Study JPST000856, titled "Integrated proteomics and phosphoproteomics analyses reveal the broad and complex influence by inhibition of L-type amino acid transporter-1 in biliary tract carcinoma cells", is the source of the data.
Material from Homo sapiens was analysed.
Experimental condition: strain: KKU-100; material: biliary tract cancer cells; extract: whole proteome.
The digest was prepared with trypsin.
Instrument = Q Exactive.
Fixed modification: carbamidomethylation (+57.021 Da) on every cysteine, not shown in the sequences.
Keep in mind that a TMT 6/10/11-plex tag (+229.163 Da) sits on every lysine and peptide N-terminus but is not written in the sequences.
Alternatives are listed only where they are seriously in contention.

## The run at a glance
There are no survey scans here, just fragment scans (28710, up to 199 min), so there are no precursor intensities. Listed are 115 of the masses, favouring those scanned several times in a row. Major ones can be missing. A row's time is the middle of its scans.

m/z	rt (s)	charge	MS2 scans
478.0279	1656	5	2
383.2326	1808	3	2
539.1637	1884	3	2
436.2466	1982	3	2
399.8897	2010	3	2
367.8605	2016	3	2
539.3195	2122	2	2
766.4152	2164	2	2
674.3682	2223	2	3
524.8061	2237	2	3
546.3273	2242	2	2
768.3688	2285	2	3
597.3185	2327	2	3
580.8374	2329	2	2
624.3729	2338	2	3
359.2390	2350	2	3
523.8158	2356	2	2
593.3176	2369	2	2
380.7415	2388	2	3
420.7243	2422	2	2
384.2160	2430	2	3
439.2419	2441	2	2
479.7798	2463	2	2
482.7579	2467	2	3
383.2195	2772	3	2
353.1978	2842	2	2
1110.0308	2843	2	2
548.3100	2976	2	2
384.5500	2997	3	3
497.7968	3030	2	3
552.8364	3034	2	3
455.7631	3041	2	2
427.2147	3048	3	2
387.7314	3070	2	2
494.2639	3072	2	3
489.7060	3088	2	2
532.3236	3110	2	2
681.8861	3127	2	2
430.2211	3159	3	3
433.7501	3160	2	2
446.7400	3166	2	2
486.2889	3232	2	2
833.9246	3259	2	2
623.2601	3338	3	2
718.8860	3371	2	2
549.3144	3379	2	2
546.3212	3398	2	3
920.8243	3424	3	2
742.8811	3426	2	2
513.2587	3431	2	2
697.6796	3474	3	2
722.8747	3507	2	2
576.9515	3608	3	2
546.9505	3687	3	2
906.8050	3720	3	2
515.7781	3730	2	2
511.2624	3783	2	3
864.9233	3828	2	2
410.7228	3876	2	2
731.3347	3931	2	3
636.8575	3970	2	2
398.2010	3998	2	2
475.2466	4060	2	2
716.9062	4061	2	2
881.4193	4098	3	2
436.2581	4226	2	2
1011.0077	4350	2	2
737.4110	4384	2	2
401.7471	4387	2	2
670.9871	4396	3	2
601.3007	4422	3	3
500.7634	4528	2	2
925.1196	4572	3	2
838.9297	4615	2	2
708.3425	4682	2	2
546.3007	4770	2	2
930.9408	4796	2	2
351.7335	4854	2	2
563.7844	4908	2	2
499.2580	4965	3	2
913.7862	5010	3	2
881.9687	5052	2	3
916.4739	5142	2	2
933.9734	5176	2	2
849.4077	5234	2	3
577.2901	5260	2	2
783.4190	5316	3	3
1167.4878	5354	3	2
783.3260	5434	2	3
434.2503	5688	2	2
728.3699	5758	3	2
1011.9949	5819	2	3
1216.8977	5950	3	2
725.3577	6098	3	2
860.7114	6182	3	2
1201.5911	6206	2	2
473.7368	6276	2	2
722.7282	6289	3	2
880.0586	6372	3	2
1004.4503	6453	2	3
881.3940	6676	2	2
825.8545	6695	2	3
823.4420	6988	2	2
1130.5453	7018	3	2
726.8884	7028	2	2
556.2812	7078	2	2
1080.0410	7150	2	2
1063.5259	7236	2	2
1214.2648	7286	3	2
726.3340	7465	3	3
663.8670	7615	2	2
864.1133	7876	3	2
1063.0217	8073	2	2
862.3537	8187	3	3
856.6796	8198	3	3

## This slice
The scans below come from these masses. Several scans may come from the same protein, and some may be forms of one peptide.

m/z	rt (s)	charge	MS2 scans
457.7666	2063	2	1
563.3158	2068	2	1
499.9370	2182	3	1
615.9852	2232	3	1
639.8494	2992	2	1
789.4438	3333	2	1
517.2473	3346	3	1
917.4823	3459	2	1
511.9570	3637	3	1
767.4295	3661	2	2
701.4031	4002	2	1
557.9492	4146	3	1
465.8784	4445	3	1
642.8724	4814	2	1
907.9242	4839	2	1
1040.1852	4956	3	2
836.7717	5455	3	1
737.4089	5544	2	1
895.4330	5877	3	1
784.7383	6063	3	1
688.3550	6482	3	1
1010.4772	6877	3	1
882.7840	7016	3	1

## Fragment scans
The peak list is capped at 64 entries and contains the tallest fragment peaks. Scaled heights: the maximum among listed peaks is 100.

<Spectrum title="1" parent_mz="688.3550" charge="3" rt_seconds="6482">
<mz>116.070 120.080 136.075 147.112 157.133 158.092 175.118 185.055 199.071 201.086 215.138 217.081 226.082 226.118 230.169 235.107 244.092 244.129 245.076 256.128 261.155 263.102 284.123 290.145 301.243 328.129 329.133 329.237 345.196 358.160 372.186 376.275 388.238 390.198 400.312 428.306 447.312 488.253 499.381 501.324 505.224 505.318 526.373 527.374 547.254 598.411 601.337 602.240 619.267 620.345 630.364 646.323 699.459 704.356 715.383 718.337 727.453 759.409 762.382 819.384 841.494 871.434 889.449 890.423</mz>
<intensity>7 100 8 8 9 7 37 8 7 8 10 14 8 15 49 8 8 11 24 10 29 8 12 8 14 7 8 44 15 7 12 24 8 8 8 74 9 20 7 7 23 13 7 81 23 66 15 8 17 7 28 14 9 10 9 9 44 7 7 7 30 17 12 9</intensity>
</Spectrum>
Peptide: EELNSSVAIADTALEDR with an M+1 precursor
Probability correct: 0.90
Marked peaks: {"y1-NH3": 158.092, "y1": 175.118, "intact tag": 230.169, "y2": 290.145, "b2": 488.253, "b3": 601.337, "y6": 704.356, "b4": 715.383, "y7": 819.384, "b6-H2O": 871.434, "b6": 889.449, "y8": 890.423}

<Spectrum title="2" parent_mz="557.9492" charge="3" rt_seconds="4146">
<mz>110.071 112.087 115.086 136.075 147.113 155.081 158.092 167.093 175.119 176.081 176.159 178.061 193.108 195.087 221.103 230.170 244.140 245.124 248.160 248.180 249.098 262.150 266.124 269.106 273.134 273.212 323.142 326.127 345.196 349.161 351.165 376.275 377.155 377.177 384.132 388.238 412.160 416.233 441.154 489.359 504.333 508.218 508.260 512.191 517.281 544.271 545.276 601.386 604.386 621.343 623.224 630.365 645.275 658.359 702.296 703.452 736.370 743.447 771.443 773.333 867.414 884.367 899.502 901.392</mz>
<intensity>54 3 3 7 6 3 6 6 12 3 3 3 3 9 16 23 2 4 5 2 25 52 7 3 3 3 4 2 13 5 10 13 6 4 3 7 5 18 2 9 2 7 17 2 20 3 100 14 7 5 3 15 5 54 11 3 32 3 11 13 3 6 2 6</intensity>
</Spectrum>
Peptide: DAELIQAGHMDSR
Probability correct: 0.99
Marked peaks: {"H immonium": 110.071, "R-NH3 immonium": 112.087, "y1-NH3": 158.092, "internal-GH-CO": 167.093, "y1": 175.119, "internal-GH": 195.087, "intact tag": 230.170, "y2-H2O": 244.140, "y2-NH3": 245.124, "y2": 262.150, "internal-AGH": 266.124, "internal-HM": 269.106, "y5++": 323.142, "internal-GHM": 326.127, "b1": 345.196, "y3": 377.177, "internal-HMD": 384.132, "a2": 388.238, "b2": 416.233, "internal-GHMD": 441.154, "y4": 508.218, "a3": 517.281, "b3": 545.276, "a4": 630.365, "y5": 645.275, "b4": 658.359, "y6": 702.296, "a5": 743.447, "b5": 771.443, "y7": 773.333, "y8-NH3": 884.367, "b6": 899.502, "y8": 901.392}

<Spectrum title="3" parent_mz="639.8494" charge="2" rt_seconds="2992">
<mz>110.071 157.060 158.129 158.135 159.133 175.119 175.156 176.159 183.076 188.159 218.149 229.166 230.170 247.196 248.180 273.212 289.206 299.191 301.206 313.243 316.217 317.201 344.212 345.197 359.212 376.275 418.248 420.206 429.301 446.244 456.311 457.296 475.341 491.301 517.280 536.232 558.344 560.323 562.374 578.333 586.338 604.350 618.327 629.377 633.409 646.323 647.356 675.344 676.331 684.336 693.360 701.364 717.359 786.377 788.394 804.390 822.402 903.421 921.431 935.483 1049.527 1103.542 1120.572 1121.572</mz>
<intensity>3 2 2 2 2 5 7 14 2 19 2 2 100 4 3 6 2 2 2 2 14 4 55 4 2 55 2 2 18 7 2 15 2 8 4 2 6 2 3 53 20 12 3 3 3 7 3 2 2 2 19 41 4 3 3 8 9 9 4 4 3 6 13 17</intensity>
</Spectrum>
Peptide: NIEN[+0.9840]SDK
Probability correct: 0.99
Marked peaks: {"intact tag": 230.170, "a1": 316.217, "b1": 344.212, "y1": 376.275, "a2": 429.301, "b2": 457.296, "y2": 491.301, "a3": 558.344, "y3-H2O": 560.323, "y3": 578.333, "b3": 586.338, "y4-H2O": 675.344, "y4-NH3": 676.331, "b4-NH3": 684.336, "y4": 693.360, "b4": 701.364, "b5": 788.394, "y5-H2O": 804.390, "y5": 822.402, "b6": 903.421, "y6": 935.483}

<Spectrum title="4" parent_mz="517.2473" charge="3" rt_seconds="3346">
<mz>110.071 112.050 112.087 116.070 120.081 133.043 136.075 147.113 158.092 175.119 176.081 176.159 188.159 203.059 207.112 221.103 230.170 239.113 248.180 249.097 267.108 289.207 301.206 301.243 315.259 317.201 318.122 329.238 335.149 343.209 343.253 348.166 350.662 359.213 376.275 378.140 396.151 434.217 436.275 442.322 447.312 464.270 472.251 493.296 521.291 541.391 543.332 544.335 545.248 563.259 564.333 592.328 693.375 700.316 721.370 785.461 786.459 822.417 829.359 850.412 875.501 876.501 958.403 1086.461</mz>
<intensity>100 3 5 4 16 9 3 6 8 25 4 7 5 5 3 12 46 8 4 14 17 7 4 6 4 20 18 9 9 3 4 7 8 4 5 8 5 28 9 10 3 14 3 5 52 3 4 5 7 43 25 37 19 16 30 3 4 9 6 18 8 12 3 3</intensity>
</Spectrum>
Peptide: SFGAEEHEVCR
Probability correct: 0.99
Marked peaks: {"H immonium": 110.071, "R-NH3 immonium": 112.087, "F immonium": 120.081, "C(cam) immonium": 133.043, "y1-NH3": 158.092, "y1": 175.119, "intact tag": 230.170, "internal-EH-CO": 239.113, "internal-EH-H2O": 249.097, "internal-EH": 267.108, "a1": 289.207, "b1": 317.201, "y2-NH3": 318.122, "y2": 335.149, "y5++": 350.662, "internal-EEH-H2O": 378.140, "internal-EEH": 396.151, "y3": 434.217, "a2": 436.275, "b2": 464.270, "a3": 493.296, "b3": 521.291, "y4-H2O": 545.248, "y4": 563.259, "a4": 564.333, "b4": 592.328, "a5": 693.375, "y5": 700.316, "b5": 721.370, "a6": 822.417, "y6": 829.359, "b6": 850.412, "y7": 958.403, "y9": 1086.461}

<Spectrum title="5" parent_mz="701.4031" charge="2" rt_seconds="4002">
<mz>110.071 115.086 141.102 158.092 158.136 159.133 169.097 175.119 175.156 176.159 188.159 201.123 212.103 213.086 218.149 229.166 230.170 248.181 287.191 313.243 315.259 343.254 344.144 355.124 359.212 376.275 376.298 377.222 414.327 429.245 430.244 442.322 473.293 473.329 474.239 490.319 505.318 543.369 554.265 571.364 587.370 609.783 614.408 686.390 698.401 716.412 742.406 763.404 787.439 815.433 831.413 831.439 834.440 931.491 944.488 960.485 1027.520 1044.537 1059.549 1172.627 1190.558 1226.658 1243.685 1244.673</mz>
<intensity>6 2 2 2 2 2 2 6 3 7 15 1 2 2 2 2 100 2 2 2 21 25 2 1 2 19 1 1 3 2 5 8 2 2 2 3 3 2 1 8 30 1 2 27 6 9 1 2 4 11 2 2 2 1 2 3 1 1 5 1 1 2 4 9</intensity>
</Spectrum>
Peptide: IVEDEPNK
Probability correct: 0.99
Marked peaks: {"internal-PN": 212.103, "intact tag": 230.170, "a1": 315.259, "b1": 343.254, "internal-VED": 344.144, "y1": 376.275, "a2": 414.327, "b2": 442.322, "y2-NH3": 473.293, "y2": 490.319, "a3": 543.369, "b3": 571.364, "y3": 587.370, "b4": 686.390, "y4-H2O": 698.401, "y4": 716.412, "a5": 787.439, "b5": 815.433, "y5": 831.439, "y6": 960.485, "y7": 1059.549}

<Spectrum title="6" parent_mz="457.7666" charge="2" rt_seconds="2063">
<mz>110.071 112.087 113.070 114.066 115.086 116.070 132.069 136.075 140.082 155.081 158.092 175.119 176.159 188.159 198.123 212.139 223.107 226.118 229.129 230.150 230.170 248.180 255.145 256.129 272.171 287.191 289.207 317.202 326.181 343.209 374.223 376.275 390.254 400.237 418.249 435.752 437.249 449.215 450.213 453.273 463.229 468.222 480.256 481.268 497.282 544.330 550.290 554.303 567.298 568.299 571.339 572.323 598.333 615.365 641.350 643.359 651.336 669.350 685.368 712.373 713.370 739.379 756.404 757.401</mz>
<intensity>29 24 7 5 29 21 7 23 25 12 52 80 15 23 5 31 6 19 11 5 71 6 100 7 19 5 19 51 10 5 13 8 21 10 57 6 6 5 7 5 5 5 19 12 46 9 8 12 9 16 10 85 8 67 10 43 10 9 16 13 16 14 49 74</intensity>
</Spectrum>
Peptide: STPGAPR
Probability correct: 0.99
Marked peaks: {"R-NH3 immonium": 112.087, "internal-PG": 155.081, "y1-NH3": 158.092, "y1": 175.119, "internal-PGA": 226.118, "intact tag": 230.170, "y2-NH3": 255.145, "internal-TPG": 256.129, "y2": 272.171, "a1": 289.207, "b1": 317.202, "y3-NH3": 326.181, "y3": 343.209, "a2": 390.254, "b2": 418.249, "y5-NH3": 480.256, "y5": 497.282, "a4": 544.330, "b4": 572.323, "y6": 598.333, "a5": 615.365, "b5": 643.359}

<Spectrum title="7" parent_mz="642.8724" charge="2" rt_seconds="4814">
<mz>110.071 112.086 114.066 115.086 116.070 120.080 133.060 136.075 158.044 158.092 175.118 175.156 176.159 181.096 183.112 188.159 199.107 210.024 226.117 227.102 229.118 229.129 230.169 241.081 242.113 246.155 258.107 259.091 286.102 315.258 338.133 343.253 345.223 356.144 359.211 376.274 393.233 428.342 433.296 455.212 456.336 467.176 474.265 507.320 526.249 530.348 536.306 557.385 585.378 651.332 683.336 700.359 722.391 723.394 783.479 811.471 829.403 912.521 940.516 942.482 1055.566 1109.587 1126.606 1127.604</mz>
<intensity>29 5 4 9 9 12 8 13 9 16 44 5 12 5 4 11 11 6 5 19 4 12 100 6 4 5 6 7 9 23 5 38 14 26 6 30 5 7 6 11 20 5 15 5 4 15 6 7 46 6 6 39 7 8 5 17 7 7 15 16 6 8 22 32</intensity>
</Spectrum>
Peptide: LIEPEEVAR
Probability correct: 0.99
Marked peaks: {"R-NH3 immonium": 112.086, "y1-NH3": 158.092, "y1": 175.118, "y2-NH3": 229.129, "intact tag": 230.169, "y2": 246.155, "a1": 315.258, "internal-EPE-H2O": 338.133, "b1": 343.253, "y3": 345.223, "internal-EPE": 356.144, "a2": 428.342, "internal-PEEV": 455.212, "b2": 456.336, "y4": 474.265, "internal-PEEVA": 526.249, "a3": 557.385, "b3": 585.378, "y6-NH3": 683.336, "y6": 700.359, "a5": 783.479, "b5": 811.471, "y7": 829.403, "a6": 912.521, "b6": 940.516, "y8": 942.482}

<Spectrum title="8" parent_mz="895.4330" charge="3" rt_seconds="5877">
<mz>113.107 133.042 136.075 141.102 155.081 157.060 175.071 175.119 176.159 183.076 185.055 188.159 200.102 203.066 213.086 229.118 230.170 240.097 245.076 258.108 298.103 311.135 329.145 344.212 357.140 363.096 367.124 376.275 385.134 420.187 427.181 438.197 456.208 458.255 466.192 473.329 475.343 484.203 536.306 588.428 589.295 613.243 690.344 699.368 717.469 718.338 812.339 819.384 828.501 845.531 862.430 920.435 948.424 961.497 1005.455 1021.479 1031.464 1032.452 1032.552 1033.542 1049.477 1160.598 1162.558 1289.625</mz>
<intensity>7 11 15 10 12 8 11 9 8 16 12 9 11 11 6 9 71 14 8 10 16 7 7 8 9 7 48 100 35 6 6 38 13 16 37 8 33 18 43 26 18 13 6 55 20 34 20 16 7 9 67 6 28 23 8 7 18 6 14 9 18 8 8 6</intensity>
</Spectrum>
Peptide: NNMETETLCSDEDAQELVK
Probability correct: 0.99
Marked peaks: {"C(cam) immonium": 133.042, "intact tag": 230.170, "internal-AQE-H2O": 311.135, "internal-AQE": 329.145, "b1": 344.212, "internal-CSD": 363.096, "y1": 376.275, "b2": 458.255, "y2": 475.343, "y3": 588.428, "b3": 589.295, "a4": 690.344, "y4": 717.469, "b4": 718.338, "b5": 819.384, "y5-NH3": 828.501, "y5": 845.531, "a6": 920.435, "b6": 948.424, "a7": 1021.479, "b7-H2O": 1031.464, "b7-NH3": 1032.452, "b7": 1049.477, "b8": 1162.558}

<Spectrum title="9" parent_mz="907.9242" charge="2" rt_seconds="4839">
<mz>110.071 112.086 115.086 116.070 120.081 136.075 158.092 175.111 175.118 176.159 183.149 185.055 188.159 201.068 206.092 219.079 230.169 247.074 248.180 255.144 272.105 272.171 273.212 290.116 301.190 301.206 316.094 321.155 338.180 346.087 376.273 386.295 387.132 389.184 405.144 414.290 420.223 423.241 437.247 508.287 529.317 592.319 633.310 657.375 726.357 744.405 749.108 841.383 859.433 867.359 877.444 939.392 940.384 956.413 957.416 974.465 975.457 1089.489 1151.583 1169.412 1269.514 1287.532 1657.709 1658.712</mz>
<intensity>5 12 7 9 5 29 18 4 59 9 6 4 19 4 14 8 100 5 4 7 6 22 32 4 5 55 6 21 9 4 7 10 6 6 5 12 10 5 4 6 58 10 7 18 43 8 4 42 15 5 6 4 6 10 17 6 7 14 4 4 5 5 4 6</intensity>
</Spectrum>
Peptide: ALDQSDN[+0.9840]DMSAVYR
Probability correct: 0.99
Marked peaks: {"R-NH3 immonium": 112.086, "Y immonium": 136.075, "y1-NH3": 158.092, "y1": 175.118, "internal-MS-H2O": 201.068, "internal-MS": 219.079, "intact tag": 230.169, "internal-DM": 247.074, "internal-MSA-H2O": 272.105, "a1": 273.212, "internal-MSA": 290.116, "b1": 301.206, "y2-NH3": 321.155, "y2": 338.180, "internal-DN[+0.9840]D": 346.087, "a2": 386.295, "internal-MSAV": 389.184, "internal-DMSA": 405.144, "b2": 414.290, "y3-NH3": 420.223, "y3": 437.247, "y4": 508.287, "b3": 529.317, "b4": 657.375, "y6": 726.357, "b5": 744.405, "y7": 841.383, "b6": 859.433, "y8-NH3": 939.392, "y8": 956.413, "b7": 974.465, "b8": 1089.489, "y11-NH3": 1269.514}

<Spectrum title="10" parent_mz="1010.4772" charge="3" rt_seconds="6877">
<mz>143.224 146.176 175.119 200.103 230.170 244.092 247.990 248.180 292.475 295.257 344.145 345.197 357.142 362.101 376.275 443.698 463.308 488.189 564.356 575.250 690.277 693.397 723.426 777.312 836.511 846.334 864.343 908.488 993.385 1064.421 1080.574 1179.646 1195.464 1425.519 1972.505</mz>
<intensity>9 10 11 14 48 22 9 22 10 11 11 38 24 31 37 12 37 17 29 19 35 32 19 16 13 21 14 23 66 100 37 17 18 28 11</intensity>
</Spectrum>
Peptide: N[+0.9840]DDDSSEAMN[+0.9840]DILAQVATNTETSK
Probability correct: 0.98
Marked peaks: {"internal-AQ": 200.103, "intact tag": 230.170, "internal-N[+0.9840]DI": 344.145, "b1": 345.197, "internal-MN[+0.9840]D": 362.101, "y1": 376.275, "y2": 463.308, "y3": 564.356, "b3": 575.250, "b4": 690.277, "y4": 693.397, "b5": 777.312, "b6-H2O": 846.334, "b6": 864.343, "y6": 908.488, "b7": 993.385, "b8": 1064.421, "y8": 1080.574, "y9": 1179.646, "b9": 1195.464, "b11": 1425.519}

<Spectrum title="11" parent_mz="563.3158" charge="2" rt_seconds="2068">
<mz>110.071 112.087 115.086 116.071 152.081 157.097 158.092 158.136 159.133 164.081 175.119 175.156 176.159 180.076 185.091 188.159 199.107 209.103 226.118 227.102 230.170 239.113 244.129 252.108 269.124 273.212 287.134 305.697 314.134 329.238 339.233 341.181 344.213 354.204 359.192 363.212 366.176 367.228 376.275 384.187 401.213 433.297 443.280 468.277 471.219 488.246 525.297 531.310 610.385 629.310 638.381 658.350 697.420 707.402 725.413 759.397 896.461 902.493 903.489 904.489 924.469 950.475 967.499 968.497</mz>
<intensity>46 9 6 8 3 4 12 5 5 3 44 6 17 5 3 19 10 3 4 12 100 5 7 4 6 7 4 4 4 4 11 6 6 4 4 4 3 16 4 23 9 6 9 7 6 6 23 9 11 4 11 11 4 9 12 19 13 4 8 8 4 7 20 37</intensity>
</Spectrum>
Peptide: HTGISPER
Probability correct: 0.99
Marked peaks: {"H immonium": 110.071, "R-NH3 immonium": 112.087, "y1-NH3": 158.092, "y1": 175.119, "intact tag": 230.170, "y2-NH3": 287.134, "internal-SPE": 314.134, "a1": 339.233, "b5-H2O++": 354.204, "internal-TGIS": 359.192, "b5++": 363.212, "b1": 367.228, "y3-NH3": 384.187, "y3": 401.213, "b2": 468.277, "y4-NH3": 471.219, "y4": 488.246, "b3": 525.297, "a4": 610.385, "b4": 638.381, "y6": 658.350, "a5": 697.420, "b5-H2O": 707.402, "b5": 725.413, "y7": 759.397}

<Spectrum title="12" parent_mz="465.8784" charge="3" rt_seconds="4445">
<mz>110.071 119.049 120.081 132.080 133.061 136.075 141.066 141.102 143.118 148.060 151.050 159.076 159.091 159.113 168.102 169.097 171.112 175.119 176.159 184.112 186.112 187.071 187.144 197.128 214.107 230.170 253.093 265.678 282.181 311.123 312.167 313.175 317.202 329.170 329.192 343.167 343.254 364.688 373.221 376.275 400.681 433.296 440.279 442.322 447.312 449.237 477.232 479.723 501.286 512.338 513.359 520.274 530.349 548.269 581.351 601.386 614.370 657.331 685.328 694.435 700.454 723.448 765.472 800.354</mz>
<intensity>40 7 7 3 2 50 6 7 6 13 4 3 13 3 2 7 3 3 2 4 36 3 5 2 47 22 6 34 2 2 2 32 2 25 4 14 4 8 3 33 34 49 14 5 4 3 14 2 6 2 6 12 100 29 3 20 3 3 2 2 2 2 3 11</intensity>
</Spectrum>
Peptide: SCAHDWVYE
Probability correct: 0.99
Marked peaks: {"H immonium": 110.071, "Y immonium": 136.075, "y1": 148.060, "W immonium": 159.091, "intact tag": 230.170, "y2": 311.123, "b1": 317.202, "b4++": 343.167, "b5++": 400.681, "a2": 449.237, "b2": 477.232, "a3": 520.274, "b3": 548.269, "a4": 657.331, "b4": 685.328, "b5": 800.354}

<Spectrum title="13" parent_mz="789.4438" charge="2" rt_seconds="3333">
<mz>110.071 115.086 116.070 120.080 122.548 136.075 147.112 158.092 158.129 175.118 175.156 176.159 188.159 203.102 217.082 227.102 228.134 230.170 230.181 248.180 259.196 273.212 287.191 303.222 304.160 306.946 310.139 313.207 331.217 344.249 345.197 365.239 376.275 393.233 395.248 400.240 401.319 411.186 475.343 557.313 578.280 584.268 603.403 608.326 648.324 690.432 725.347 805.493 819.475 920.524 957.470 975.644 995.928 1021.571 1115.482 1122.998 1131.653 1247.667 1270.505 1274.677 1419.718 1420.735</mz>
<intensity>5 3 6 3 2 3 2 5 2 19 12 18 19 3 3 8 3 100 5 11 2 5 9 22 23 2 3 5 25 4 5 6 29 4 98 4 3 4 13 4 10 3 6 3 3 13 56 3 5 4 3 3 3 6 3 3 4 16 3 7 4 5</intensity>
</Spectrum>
Peptide: TPETTESQVK
Probability correct: 0.99
Marked peaks: {"intact tag": 230.170, "a1": 303.222, "b1": 331.217, "y1": 376.275, "y2": 475.343, "b3": 557.313, "y3": 603.403, "y4": 690.432, "y5": 819.475, "y6": 920.524, "b7-H2O": 957.470, "y7": 1021.571, "y9": 1247.667}

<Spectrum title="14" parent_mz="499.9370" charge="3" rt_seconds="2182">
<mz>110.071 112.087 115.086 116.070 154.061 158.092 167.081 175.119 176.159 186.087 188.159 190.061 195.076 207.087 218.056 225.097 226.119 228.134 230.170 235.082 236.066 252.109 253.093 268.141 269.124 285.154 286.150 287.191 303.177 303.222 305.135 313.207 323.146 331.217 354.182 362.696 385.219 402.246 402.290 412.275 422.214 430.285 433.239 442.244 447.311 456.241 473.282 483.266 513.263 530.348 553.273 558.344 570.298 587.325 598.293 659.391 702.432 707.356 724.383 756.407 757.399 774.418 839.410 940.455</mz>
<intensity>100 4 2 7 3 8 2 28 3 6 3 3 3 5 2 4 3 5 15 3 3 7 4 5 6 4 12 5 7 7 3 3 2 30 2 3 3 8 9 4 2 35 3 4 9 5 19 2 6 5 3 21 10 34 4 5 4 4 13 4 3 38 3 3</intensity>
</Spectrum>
Peptide: TVQTDHNAVQR
Probability correct: 0.99
Marked peaks: {"H immonium": 110.071, "R-NH3 immonium": 112.087, "y1-NH3": 158.092, "y1": 175.119, "internal-NA": 186.087, "internal-DH-CO": 225.097, "internal-VQ": 228.134, "intact tag": 230.170, "internal-HN": 252.109, "internal-DH": 253.093, "internal-NAV": 285.154, "y2-NH3": 286.150, "y2": 303.177, "a1": 303.222, "internal-HNA": 323.146, "b1": 331.217, "y6-NH3++": 354.182, "y6++": 362.696, "y3-NH3": 385.219, "y3": 402.246, "a2": 402.290, "b2-H2O": 412.275, "internal-HNAV": 422.214, "b2": 430.285, "b6++": 456.241, "y4": 473.282, "b7++": 513.263, "a3": 530.348, "b3": 558.344, "y5-NH3": 570.298, "y5": 587.325, "b4": 659.391, "y6-NH3": 707.356, "y6": 724.383, "b5-H2O": 756.407, "b5-NH3": 757.399, "b5": 774.418, "y7": 839.410, "y8": 940.455}

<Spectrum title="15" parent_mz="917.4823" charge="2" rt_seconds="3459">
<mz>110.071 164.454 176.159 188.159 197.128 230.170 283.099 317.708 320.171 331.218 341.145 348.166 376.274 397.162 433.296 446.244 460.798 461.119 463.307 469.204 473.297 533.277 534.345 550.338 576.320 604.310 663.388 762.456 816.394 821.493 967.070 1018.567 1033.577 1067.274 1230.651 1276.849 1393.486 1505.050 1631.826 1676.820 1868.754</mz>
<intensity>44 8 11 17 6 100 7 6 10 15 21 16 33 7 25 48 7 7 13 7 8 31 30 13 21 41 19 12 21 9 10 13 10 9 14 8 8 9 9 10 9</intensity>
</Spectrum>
Peptide: TDSAPDQQVETGK
Probability correct: 0.99
Marked peaks: {"intact tag": 230.170, "b1": 331.218, "internal-PDQ": 341.145, "y1": 376.274, "y2": 433.296, "b2": 446.244, "internal-PDQQ": 469.204, "b3": 533.277, "y3": 534.345, "a4": 576.320, "b4": 604.310, "y4": 663.388, "y5": 762.456, "b6": 816.394, "y7": 1018.567, "y9": 1230.651}

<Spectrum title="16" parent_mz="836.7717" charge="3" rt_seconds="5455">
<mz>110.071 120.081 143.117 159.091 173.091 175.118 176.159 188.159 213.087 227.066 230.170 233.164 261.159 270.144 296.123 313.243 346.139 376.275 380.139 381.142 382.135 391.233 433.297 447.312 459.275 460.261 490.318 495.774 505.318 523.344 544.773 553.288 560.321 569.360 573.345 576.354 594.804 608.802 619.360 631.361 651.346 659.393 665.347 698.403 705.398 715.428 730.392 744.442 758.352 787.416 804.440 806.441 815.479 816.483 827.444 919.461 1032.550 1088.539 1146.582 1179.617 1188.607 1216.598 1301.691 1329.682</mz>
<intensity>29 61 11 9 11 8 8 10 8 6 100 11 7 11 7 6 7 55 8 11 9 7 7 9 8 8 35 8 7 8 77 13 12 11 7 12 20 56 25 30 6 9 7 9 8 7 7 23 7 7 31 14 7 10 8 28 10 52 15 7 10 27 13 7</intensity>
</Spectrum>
Peptide: RTVEEEDQIFLDGQENK
Probability correct: 0.99
Marked peaks: {"F immonium": 120.081, "intact tag": 230.170, "internal-IF-CO": 233.164, "internal-IF": 261.159, "y1": 376.275, "y2": 490.318, "b7++": 544.773, "b3-NH3": 569.360, "b8++": 608.802, "y3": 619.360, "b9++": 665.347, "b4-NH3": 698.403, "b4": 715.428, "y4-NH3": 730.392, "y5-NH3": 787.416, "y5": 804.440, "b5-NH3": 827.444, "y6": 919.461, "y7": 1032.550, "b7": 1088.539, "y8": 1179.617, "a8": 1188.607, "b8": 1216.598, "a9": 1301.691, "b9": 1329.682}

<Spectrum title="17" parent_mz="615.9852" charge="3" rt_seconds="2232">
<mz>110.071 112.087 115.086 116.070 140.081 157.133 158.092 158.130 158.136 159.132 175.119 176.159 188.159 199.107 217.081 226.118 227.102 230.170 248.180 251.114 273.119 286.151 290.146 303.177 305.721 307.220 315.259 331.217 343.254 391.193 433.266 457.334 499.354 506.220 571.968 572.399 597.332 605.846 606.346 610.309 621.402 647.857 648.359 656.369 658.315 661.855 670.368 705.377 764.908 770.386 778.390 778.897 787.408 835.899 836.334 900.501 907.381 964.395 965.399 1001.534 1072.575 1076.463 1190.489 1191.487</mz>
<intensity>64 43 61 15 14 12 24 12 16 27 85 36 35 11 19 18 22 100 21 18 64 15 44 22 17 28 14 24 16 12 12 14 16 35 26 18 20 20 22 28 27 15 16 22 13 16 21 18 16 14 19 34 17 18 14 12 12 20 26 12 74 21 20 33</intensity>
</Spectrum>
Peptide: LRRPEGASNESERD with an M+1 precursor
Probability correct: 0.99
Marked peaks: {"R-NH3 immonium": 112.087, "intact tag": 230.170, "y2-NH3": 273.119, "y2": 290.146, "a1": 315.259, "b1": 343.254, "b2": 499.354, "y4": 506.220, "b9-NH3++": 597.332, "b9++": 605.846, "b9++ 13C": 606.346, "b10-NH3++": 661.855, "b10++": 670.368, "y7": 836.334, "y8": 907.381, "y9": 964.395, "y9 13C": 965.399, "y11": 1190.489, "y11 13C": 1191.487}

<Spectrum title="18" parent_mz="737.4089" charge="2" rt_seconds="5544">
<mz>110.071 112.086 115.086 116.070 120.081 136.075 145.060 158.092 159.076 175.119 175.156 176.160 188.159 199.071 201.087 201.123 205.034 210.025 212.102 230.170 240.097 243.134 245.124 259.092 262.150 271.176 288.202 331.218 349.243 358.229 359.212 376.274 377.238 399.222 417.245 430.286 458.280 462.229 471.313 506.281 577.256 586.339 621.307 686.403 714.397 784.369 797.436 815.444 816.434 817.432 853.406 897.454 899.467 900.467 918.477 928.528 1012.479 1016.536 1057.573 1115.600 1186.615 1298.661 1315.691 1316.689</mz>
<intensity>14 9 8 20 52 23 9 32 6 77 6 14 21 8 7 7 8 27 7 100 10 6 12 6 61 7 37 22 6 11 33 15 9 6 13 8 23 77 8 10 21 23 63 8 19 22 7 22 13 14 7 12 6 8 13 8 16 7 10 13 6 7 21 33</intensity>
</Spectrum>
Peptide: EVQQTLEELR
Probability correct: 0.99
Marked peaks: {"R-NH3 immonium": 112.086, "y1-NH3": 158.092, "y1": 175.119, "intact tag": 230.170, "y2-NH3": 271.176, "y2": 288.202, "a1": 331.218, "b1": 359.212, "y3": 417.245, "a2": 430.286, "b2": 458.280, "b3": 586.339, "a4": 686.403, "b4": 714.397, "b5-H2O": 797.436, "b5": 815.444, "b6": 928.528, "y8": 1016.536, "b7": 1057.573, "y9": 1115.600, "b8": 1186.615}

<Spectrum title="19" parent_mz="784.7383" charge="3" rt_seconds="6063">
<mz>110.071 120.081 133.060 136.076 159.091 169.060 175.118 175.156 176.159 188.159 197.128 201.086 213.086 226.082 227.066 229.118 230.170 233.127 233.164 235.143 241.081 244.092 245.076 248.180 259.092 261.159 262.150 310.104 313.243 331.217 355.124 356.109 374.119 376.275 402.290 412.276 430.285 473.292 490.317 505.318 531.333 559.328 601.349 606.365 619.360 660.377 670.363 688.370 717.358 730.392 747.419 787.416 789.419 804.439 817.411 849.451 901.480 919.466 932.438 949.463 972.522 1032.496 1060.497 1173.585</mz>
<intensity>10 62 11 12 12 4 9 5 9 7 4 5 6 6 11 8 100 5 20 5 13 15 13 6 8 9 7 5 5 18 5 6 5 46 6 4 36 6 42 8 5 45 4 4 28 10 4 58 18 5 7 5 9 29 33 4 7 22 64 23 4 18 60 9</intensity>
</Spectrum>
Relative to scan 16, this peptide measures about 156.10 Da lighter. Shared peaks include scan 16's y1, y2, y3, y5 and y6. Moved by the same mass: that scan's b4 to 559.328 (b3 here), b7 to 932.438 (b6 here), b8 to 1060.497 (b7 here), b9 to 1173.585 (b8 here).
Peptide: TVEEEDQIFLDGQENK
Probability correct: 0.99
Marked peaks: {"F immonium": 120.081, "internal-ED-H2O": 227.066, "internal-VE": 229.118, "intact tag": 230.170, "internal-IF-CO": 233.164, "internal-EE-H2O": 241.081, "internal-DQ": 244.092, "internal-ED": 245.076, "internal-EE": 259.092, "internal-IF": 261.159, "b1": 331.217, "internal-EED-H2O": 356.109, "internal-EED": 374.119, "y1": 376.275, "a2": 402.290, "b2-H2O": 412.276, "b2": 430.285, "y2-NH3": 473.292, "y2": 490.317, "a3": 531.333, "b3": 559.328, "y3-H2O": 601.349, "y3": 619.360, "a4": 660.377, "b4-H2O": 670.363, "b4": 688.370, "y4-NH3": 730.392, "y4": 747.419, "y5-NH3": 787.416, "a5": 789.419, "y5": 804.439, "b5": 817.411, "y6": 919.466, "b6": 932.438, "a7": 1032.496, "b7": 1060.497, "b8": 1173.585}

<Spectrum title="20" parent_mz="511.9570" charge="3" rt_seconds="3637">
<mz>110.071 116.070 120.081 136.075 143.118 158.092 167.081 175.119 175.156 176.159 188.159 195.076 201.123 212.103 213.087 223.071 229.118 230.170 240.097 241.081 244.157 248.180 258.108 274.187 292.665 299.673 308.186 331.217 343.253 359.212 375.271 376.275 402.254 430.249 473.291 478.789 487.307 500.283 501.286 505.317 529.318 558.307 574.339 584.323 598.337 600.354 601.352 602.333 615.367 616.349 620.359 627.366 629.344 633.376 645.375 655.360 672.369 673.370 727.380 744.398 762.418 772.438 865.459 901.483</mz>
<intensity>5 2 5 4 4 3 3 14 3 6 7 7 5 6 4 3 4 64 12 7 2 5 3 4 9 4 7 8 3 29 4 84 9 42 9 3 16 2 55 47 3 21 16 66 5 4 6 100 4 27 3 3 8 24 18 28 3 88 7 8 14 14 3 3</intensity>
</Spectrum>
Peptide: EAATAVEQEK
Probability correct: 0.99
Marked peaks: {"internal-VE-CO": 201.123, "internal-VE": 229.118, "intact tag": 230.170, "internal-EQ-H2O": 240.097, "y2-H2O++": 244.157, "internal-EQ": 258.108, "y3-H2O++": 308.186, "a1": 331.217, "b1": 359.212, "y1": 376.275, "a2": 402.254, "b2": 430.249, "a3": 473.291, "y2-H2O": 487.307, "b3": 501.286, "y2": 505.317, "a4": 574.339, "b4-H2O": 584.323, "b4": 602.333, "y3-H2O": 615.367, "y3-NH3": 616.349, "y3": 633.376, "a5": 645.375, "b5-H2O": 655.360, "b5": 673.370, "y4": 762.418, "b6": 772.438, "b7": 901.483}

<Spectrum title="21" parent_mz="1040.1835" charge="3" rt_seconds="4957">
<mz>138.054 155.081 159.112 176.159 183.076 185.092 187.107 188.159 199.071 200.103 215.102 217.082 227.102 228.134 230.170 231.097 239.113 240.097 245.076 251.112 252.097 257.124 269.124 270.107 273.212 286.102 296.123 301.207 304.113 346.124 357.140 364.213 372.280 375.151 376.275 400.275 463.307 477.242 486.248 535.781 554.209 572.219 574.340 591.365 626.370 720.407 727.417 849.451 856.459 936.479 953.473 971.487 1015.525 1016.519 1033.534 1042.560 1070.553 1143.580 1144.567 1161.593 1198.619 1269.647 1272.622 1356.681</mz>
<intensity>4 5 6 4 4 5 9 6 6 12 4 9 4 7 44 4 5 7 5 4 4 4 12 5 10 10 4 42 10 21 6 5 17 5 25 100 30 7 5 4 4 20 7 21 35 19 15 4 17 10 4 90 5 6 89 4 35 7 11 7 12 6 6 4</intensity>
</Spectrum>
Peptide: AVPETEDVQASVSDTAQQPSEEQSK
Probability correct: 0.99
Marked peaks: {"internal-SV-CO": 159.112, "internal-PS": 185.092, "internal-SV": 187.107, "internal-DT-H2O": 199.071, "internal-QA": 200.103, "internal-DV": 215.102, "internal-DT": 217.082, "internal-PE": 227.102, "internal-VQ": 228.134, "intact tag": 230.170, "internal-ET": 231.097, "internal-ED": 245.076, "internal-QQ": 257.124, "a1": 273.212, "internal-SDT-H2O": 286.102, "b1": 301.207, "internal-SDT": 304.113, "internal-TED": 346.124, "a2": 372.280, "internal-SDTA": 375.151, "y1": 376.275, "b2": 400.275, "y2": 463.307, "internal-PETED": 572.219, "y3-NH3": 574.340, "y3": 591.365, "b4": 626.370, "y4": 720.407, "b5": 727.417, "y5": 849.451, "b6": 856.459, "y6": 936.479, "b7-H2O": 953.473, "b7": 971.487, "y7-H2O": 1015.525, "y7": 1033.534, "a8": 1042.560, "b8": 1070.553, "y8-H2O": 1143.580, "y8-NH3": 1144.567, "y8": 1161.593, "b9": 1198.619, "b10": 1269.647, "y9-NH3": 1272.622, "b11": 1356.681}

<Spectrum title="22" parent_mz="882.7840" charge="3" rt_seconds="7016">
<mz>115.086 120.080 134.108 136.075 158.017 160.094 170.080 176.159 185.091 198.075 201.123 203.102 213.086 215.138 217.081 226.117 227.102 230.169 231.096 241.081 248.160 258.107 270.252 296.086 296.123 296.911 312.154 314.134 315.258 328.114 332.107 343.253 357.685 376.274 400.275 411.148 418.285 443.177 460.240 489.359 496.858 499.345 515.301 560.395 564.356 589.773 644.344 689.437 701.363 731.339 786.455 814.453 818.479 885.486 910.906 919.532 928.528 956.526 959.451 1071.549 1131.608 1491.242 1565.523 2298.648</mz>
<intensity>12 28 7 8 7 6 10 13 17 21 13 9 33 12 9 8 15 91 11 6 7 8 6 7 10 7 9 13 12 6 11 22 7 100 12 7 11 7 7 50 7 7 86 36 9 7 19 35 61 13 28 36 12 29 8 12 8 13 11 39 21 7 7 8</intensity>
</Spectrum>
Peptide: IGN[+0.9840]EGLAADLTDDPDTEEALK
Probability correct: 0.99
Marked peaks: {"internal-DP-CO": 185.091, "internal-TE-CO": 203.102, "internal-DP": 213.086, "internal-LT": 215.138, "internal-TD": 217.081, "intact tag": 230.169, "internal-TE": 231.096, "internal-AAD": 258.107, "internal-PDT-H2O": 296.123, "internal-PDT": 314.134, "a1": 315.258, "internal-DDP": 328.114, "internal-TDD": 332.107, "b1": 343.253, "y1": 376.274, "b2": 400.275, "internal-PDTE": 443.177, "y2": 489.359, "b3": 515.301, "y3": 560.395, "b4": 644.344, "y4": 689.437, "b5": 701.363, "a6": 786.455, "b6": 814.453, "y5": 818.479, "b7": 885.486, "y6": 919.532, "a8": 928.528, "b8": 956.526, "b9": 1071.549, "y8": 1131.608}

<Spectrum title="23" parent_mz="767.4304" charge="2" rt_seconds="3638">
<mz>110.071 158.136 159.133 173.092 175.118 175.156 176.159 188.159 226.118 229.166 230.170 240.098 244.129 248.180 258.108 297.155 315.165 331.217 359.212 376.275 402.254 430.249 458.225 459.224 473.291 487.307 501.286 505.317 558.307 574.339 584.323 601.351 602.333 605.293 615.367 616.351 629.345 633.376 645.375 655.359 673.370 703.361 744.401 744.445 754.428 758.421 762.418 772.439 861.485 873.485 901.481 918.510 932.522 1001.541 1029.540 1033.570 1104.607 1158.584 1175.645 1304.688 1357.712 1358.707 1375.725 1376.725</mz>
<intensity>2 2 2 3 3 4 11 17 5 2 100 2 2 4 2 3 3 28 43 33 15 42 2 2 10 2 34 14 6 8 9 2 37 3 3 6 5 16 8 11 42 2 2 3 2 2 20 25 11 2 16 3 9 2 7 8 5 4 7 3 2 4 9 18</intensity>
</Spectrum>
Same neutral mass as scan 20, at another charge and at about the same time. Recurring here: scan 20's b4, b5, b6, b7, y1, y2, y3 and y4.
Peptide: EAATAVEQEK
Probability correct: 0.99
Marked peaks: {"internal-AT": 173.092, "internal-AAT-H2O": 226.118, "intact tag": 230.170, "internal-EQ-H2O": 240.098, "internal-AAT": 244.129, "internal-EQ": 258.108, "internal-AATA": 315.165, "a1": 331.217, "b1": 359.212, "y1": 376.275, "a2": 402.254, "b2": 430.249, "a3": 473.291, "y2-H2O": 487.307, "b3": 501.286, "y2": 505.317, "a4": 574.339, "b4-H2O": 584.323, "b4": 602.333, "y3-H2O": 615.367, "y3-NH3": 616.351, "y3": 633.376, "a5": 645.375, "b5-H2O": 655.359, "b5": 673.370, "y4-H2O": 744.401, "a6": 744.445, "b6-H2O": 754.428, "parent-H2O++": 758.421, "y4": 762.418, "b6": 772.439, "y5": 861.485, "a7": 873.485, "b7": 901.481, "y6": 932.522, "a8": 1001.541, "b8": 1029.540, "y7": 1033.570, "y8": 1104.607, "b9": 1158.584, "y9": 1175.645}

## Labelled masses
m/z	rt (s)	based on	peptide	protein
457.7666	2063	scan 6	STPGAPR	LARP4B
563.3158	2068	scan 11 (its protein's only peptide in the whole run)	HTGISPER	USP11 (rests on one peptide)
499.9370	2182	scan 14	TVQTDHNAVQR	AP1G1
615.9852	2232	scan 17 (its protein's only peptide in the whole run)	LRRPEGASNESERD with an M+1 precursor	PEX14 (rests on one peptide)
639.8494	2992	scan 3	NIEN[+0.9840]SDK	BAG2
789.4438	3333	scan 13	TPETTESQVK	TMF1
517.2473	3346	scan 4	SFGAEEHEVCR	TAP2
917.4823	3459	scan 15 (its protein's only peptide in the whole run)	TDSAPDQQVETGK	ARHGAP21 (rests on one peptide)
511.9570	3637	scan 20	EAATAVEQEK	BAG2
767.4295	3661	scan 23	EAATAVEQEK	BAG2
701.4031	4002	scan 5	IVEDEPNK	CSE1L
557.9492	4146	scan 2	DAELIQAGHMDSR	BRD8
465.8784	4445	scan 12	SCAHDWVYE	NME2P1 (or a close relative)
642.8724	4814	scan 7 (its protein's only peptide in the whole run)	LIEPEEVAR	ETV4 (or a close relative) (rests on one peptide)
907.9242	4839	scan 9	ALDQSDN[+0.9840]DMSAVYR	GLYR1
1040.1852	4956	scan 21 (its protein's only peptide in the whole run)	AVPETEDVQASVSDTAQQPSEEQSK	ZFAND6 (rests on one peptide)
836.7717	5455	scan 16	RTVEEEDQIFLDGQENK	POM121 (or a close relative)
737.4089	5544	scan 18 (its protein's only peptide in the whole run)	EVQQTLEELR	SRBD1 (rests on one peptide)
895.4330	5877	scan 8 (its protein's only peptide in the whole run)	NNMETETLCSDEDAQELVK	RAPGEF6 (rests on one peptide)
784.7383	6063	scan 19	TVEEEDQIFLDGQENK	POM121 (or a close relative)
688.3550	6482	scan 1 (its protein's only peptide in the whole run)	EELNSSVAIADTALEDR with an M+1 precursor	SRBD1 (rests on one peptide)
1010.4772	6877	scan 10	N[+0.9840]DDDSSEAMN[+0.9840]DILAQVATNTETSK	AP1G1
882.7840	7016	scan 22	IGN[+0.9840]EGLAADLTDDPDTEEALK	STRN3

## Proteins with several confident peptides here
- Scans 1 and 18: 2 peptides of S1 RNA-binding domain-containing protein 1 (SRBD1, Q8N5C6). These scans cover residues 85-101 and 263-272 of its 995 residues.
- Scans 3, 20 and 23: 2 peptides of BAG family molecular chaperone regulator 2 (BAG2, O95816). These scans cover residues 44-53 and 180-186 of its 211 residues.
- Scans 10 and 14: 2 peptides of AP-1 complex subunit gamma-1 (AP1G1, O43747). These scans cover residues 259-282 and 335-345 of its 822 residues.
- Scans 16 and 19: 2 peptides of Nuclear envelope pore membrane protein POM 121 (POM121, Q96HA1). These scans cover residues 323-339 of its 1249 residues. Each could also come from a close relative.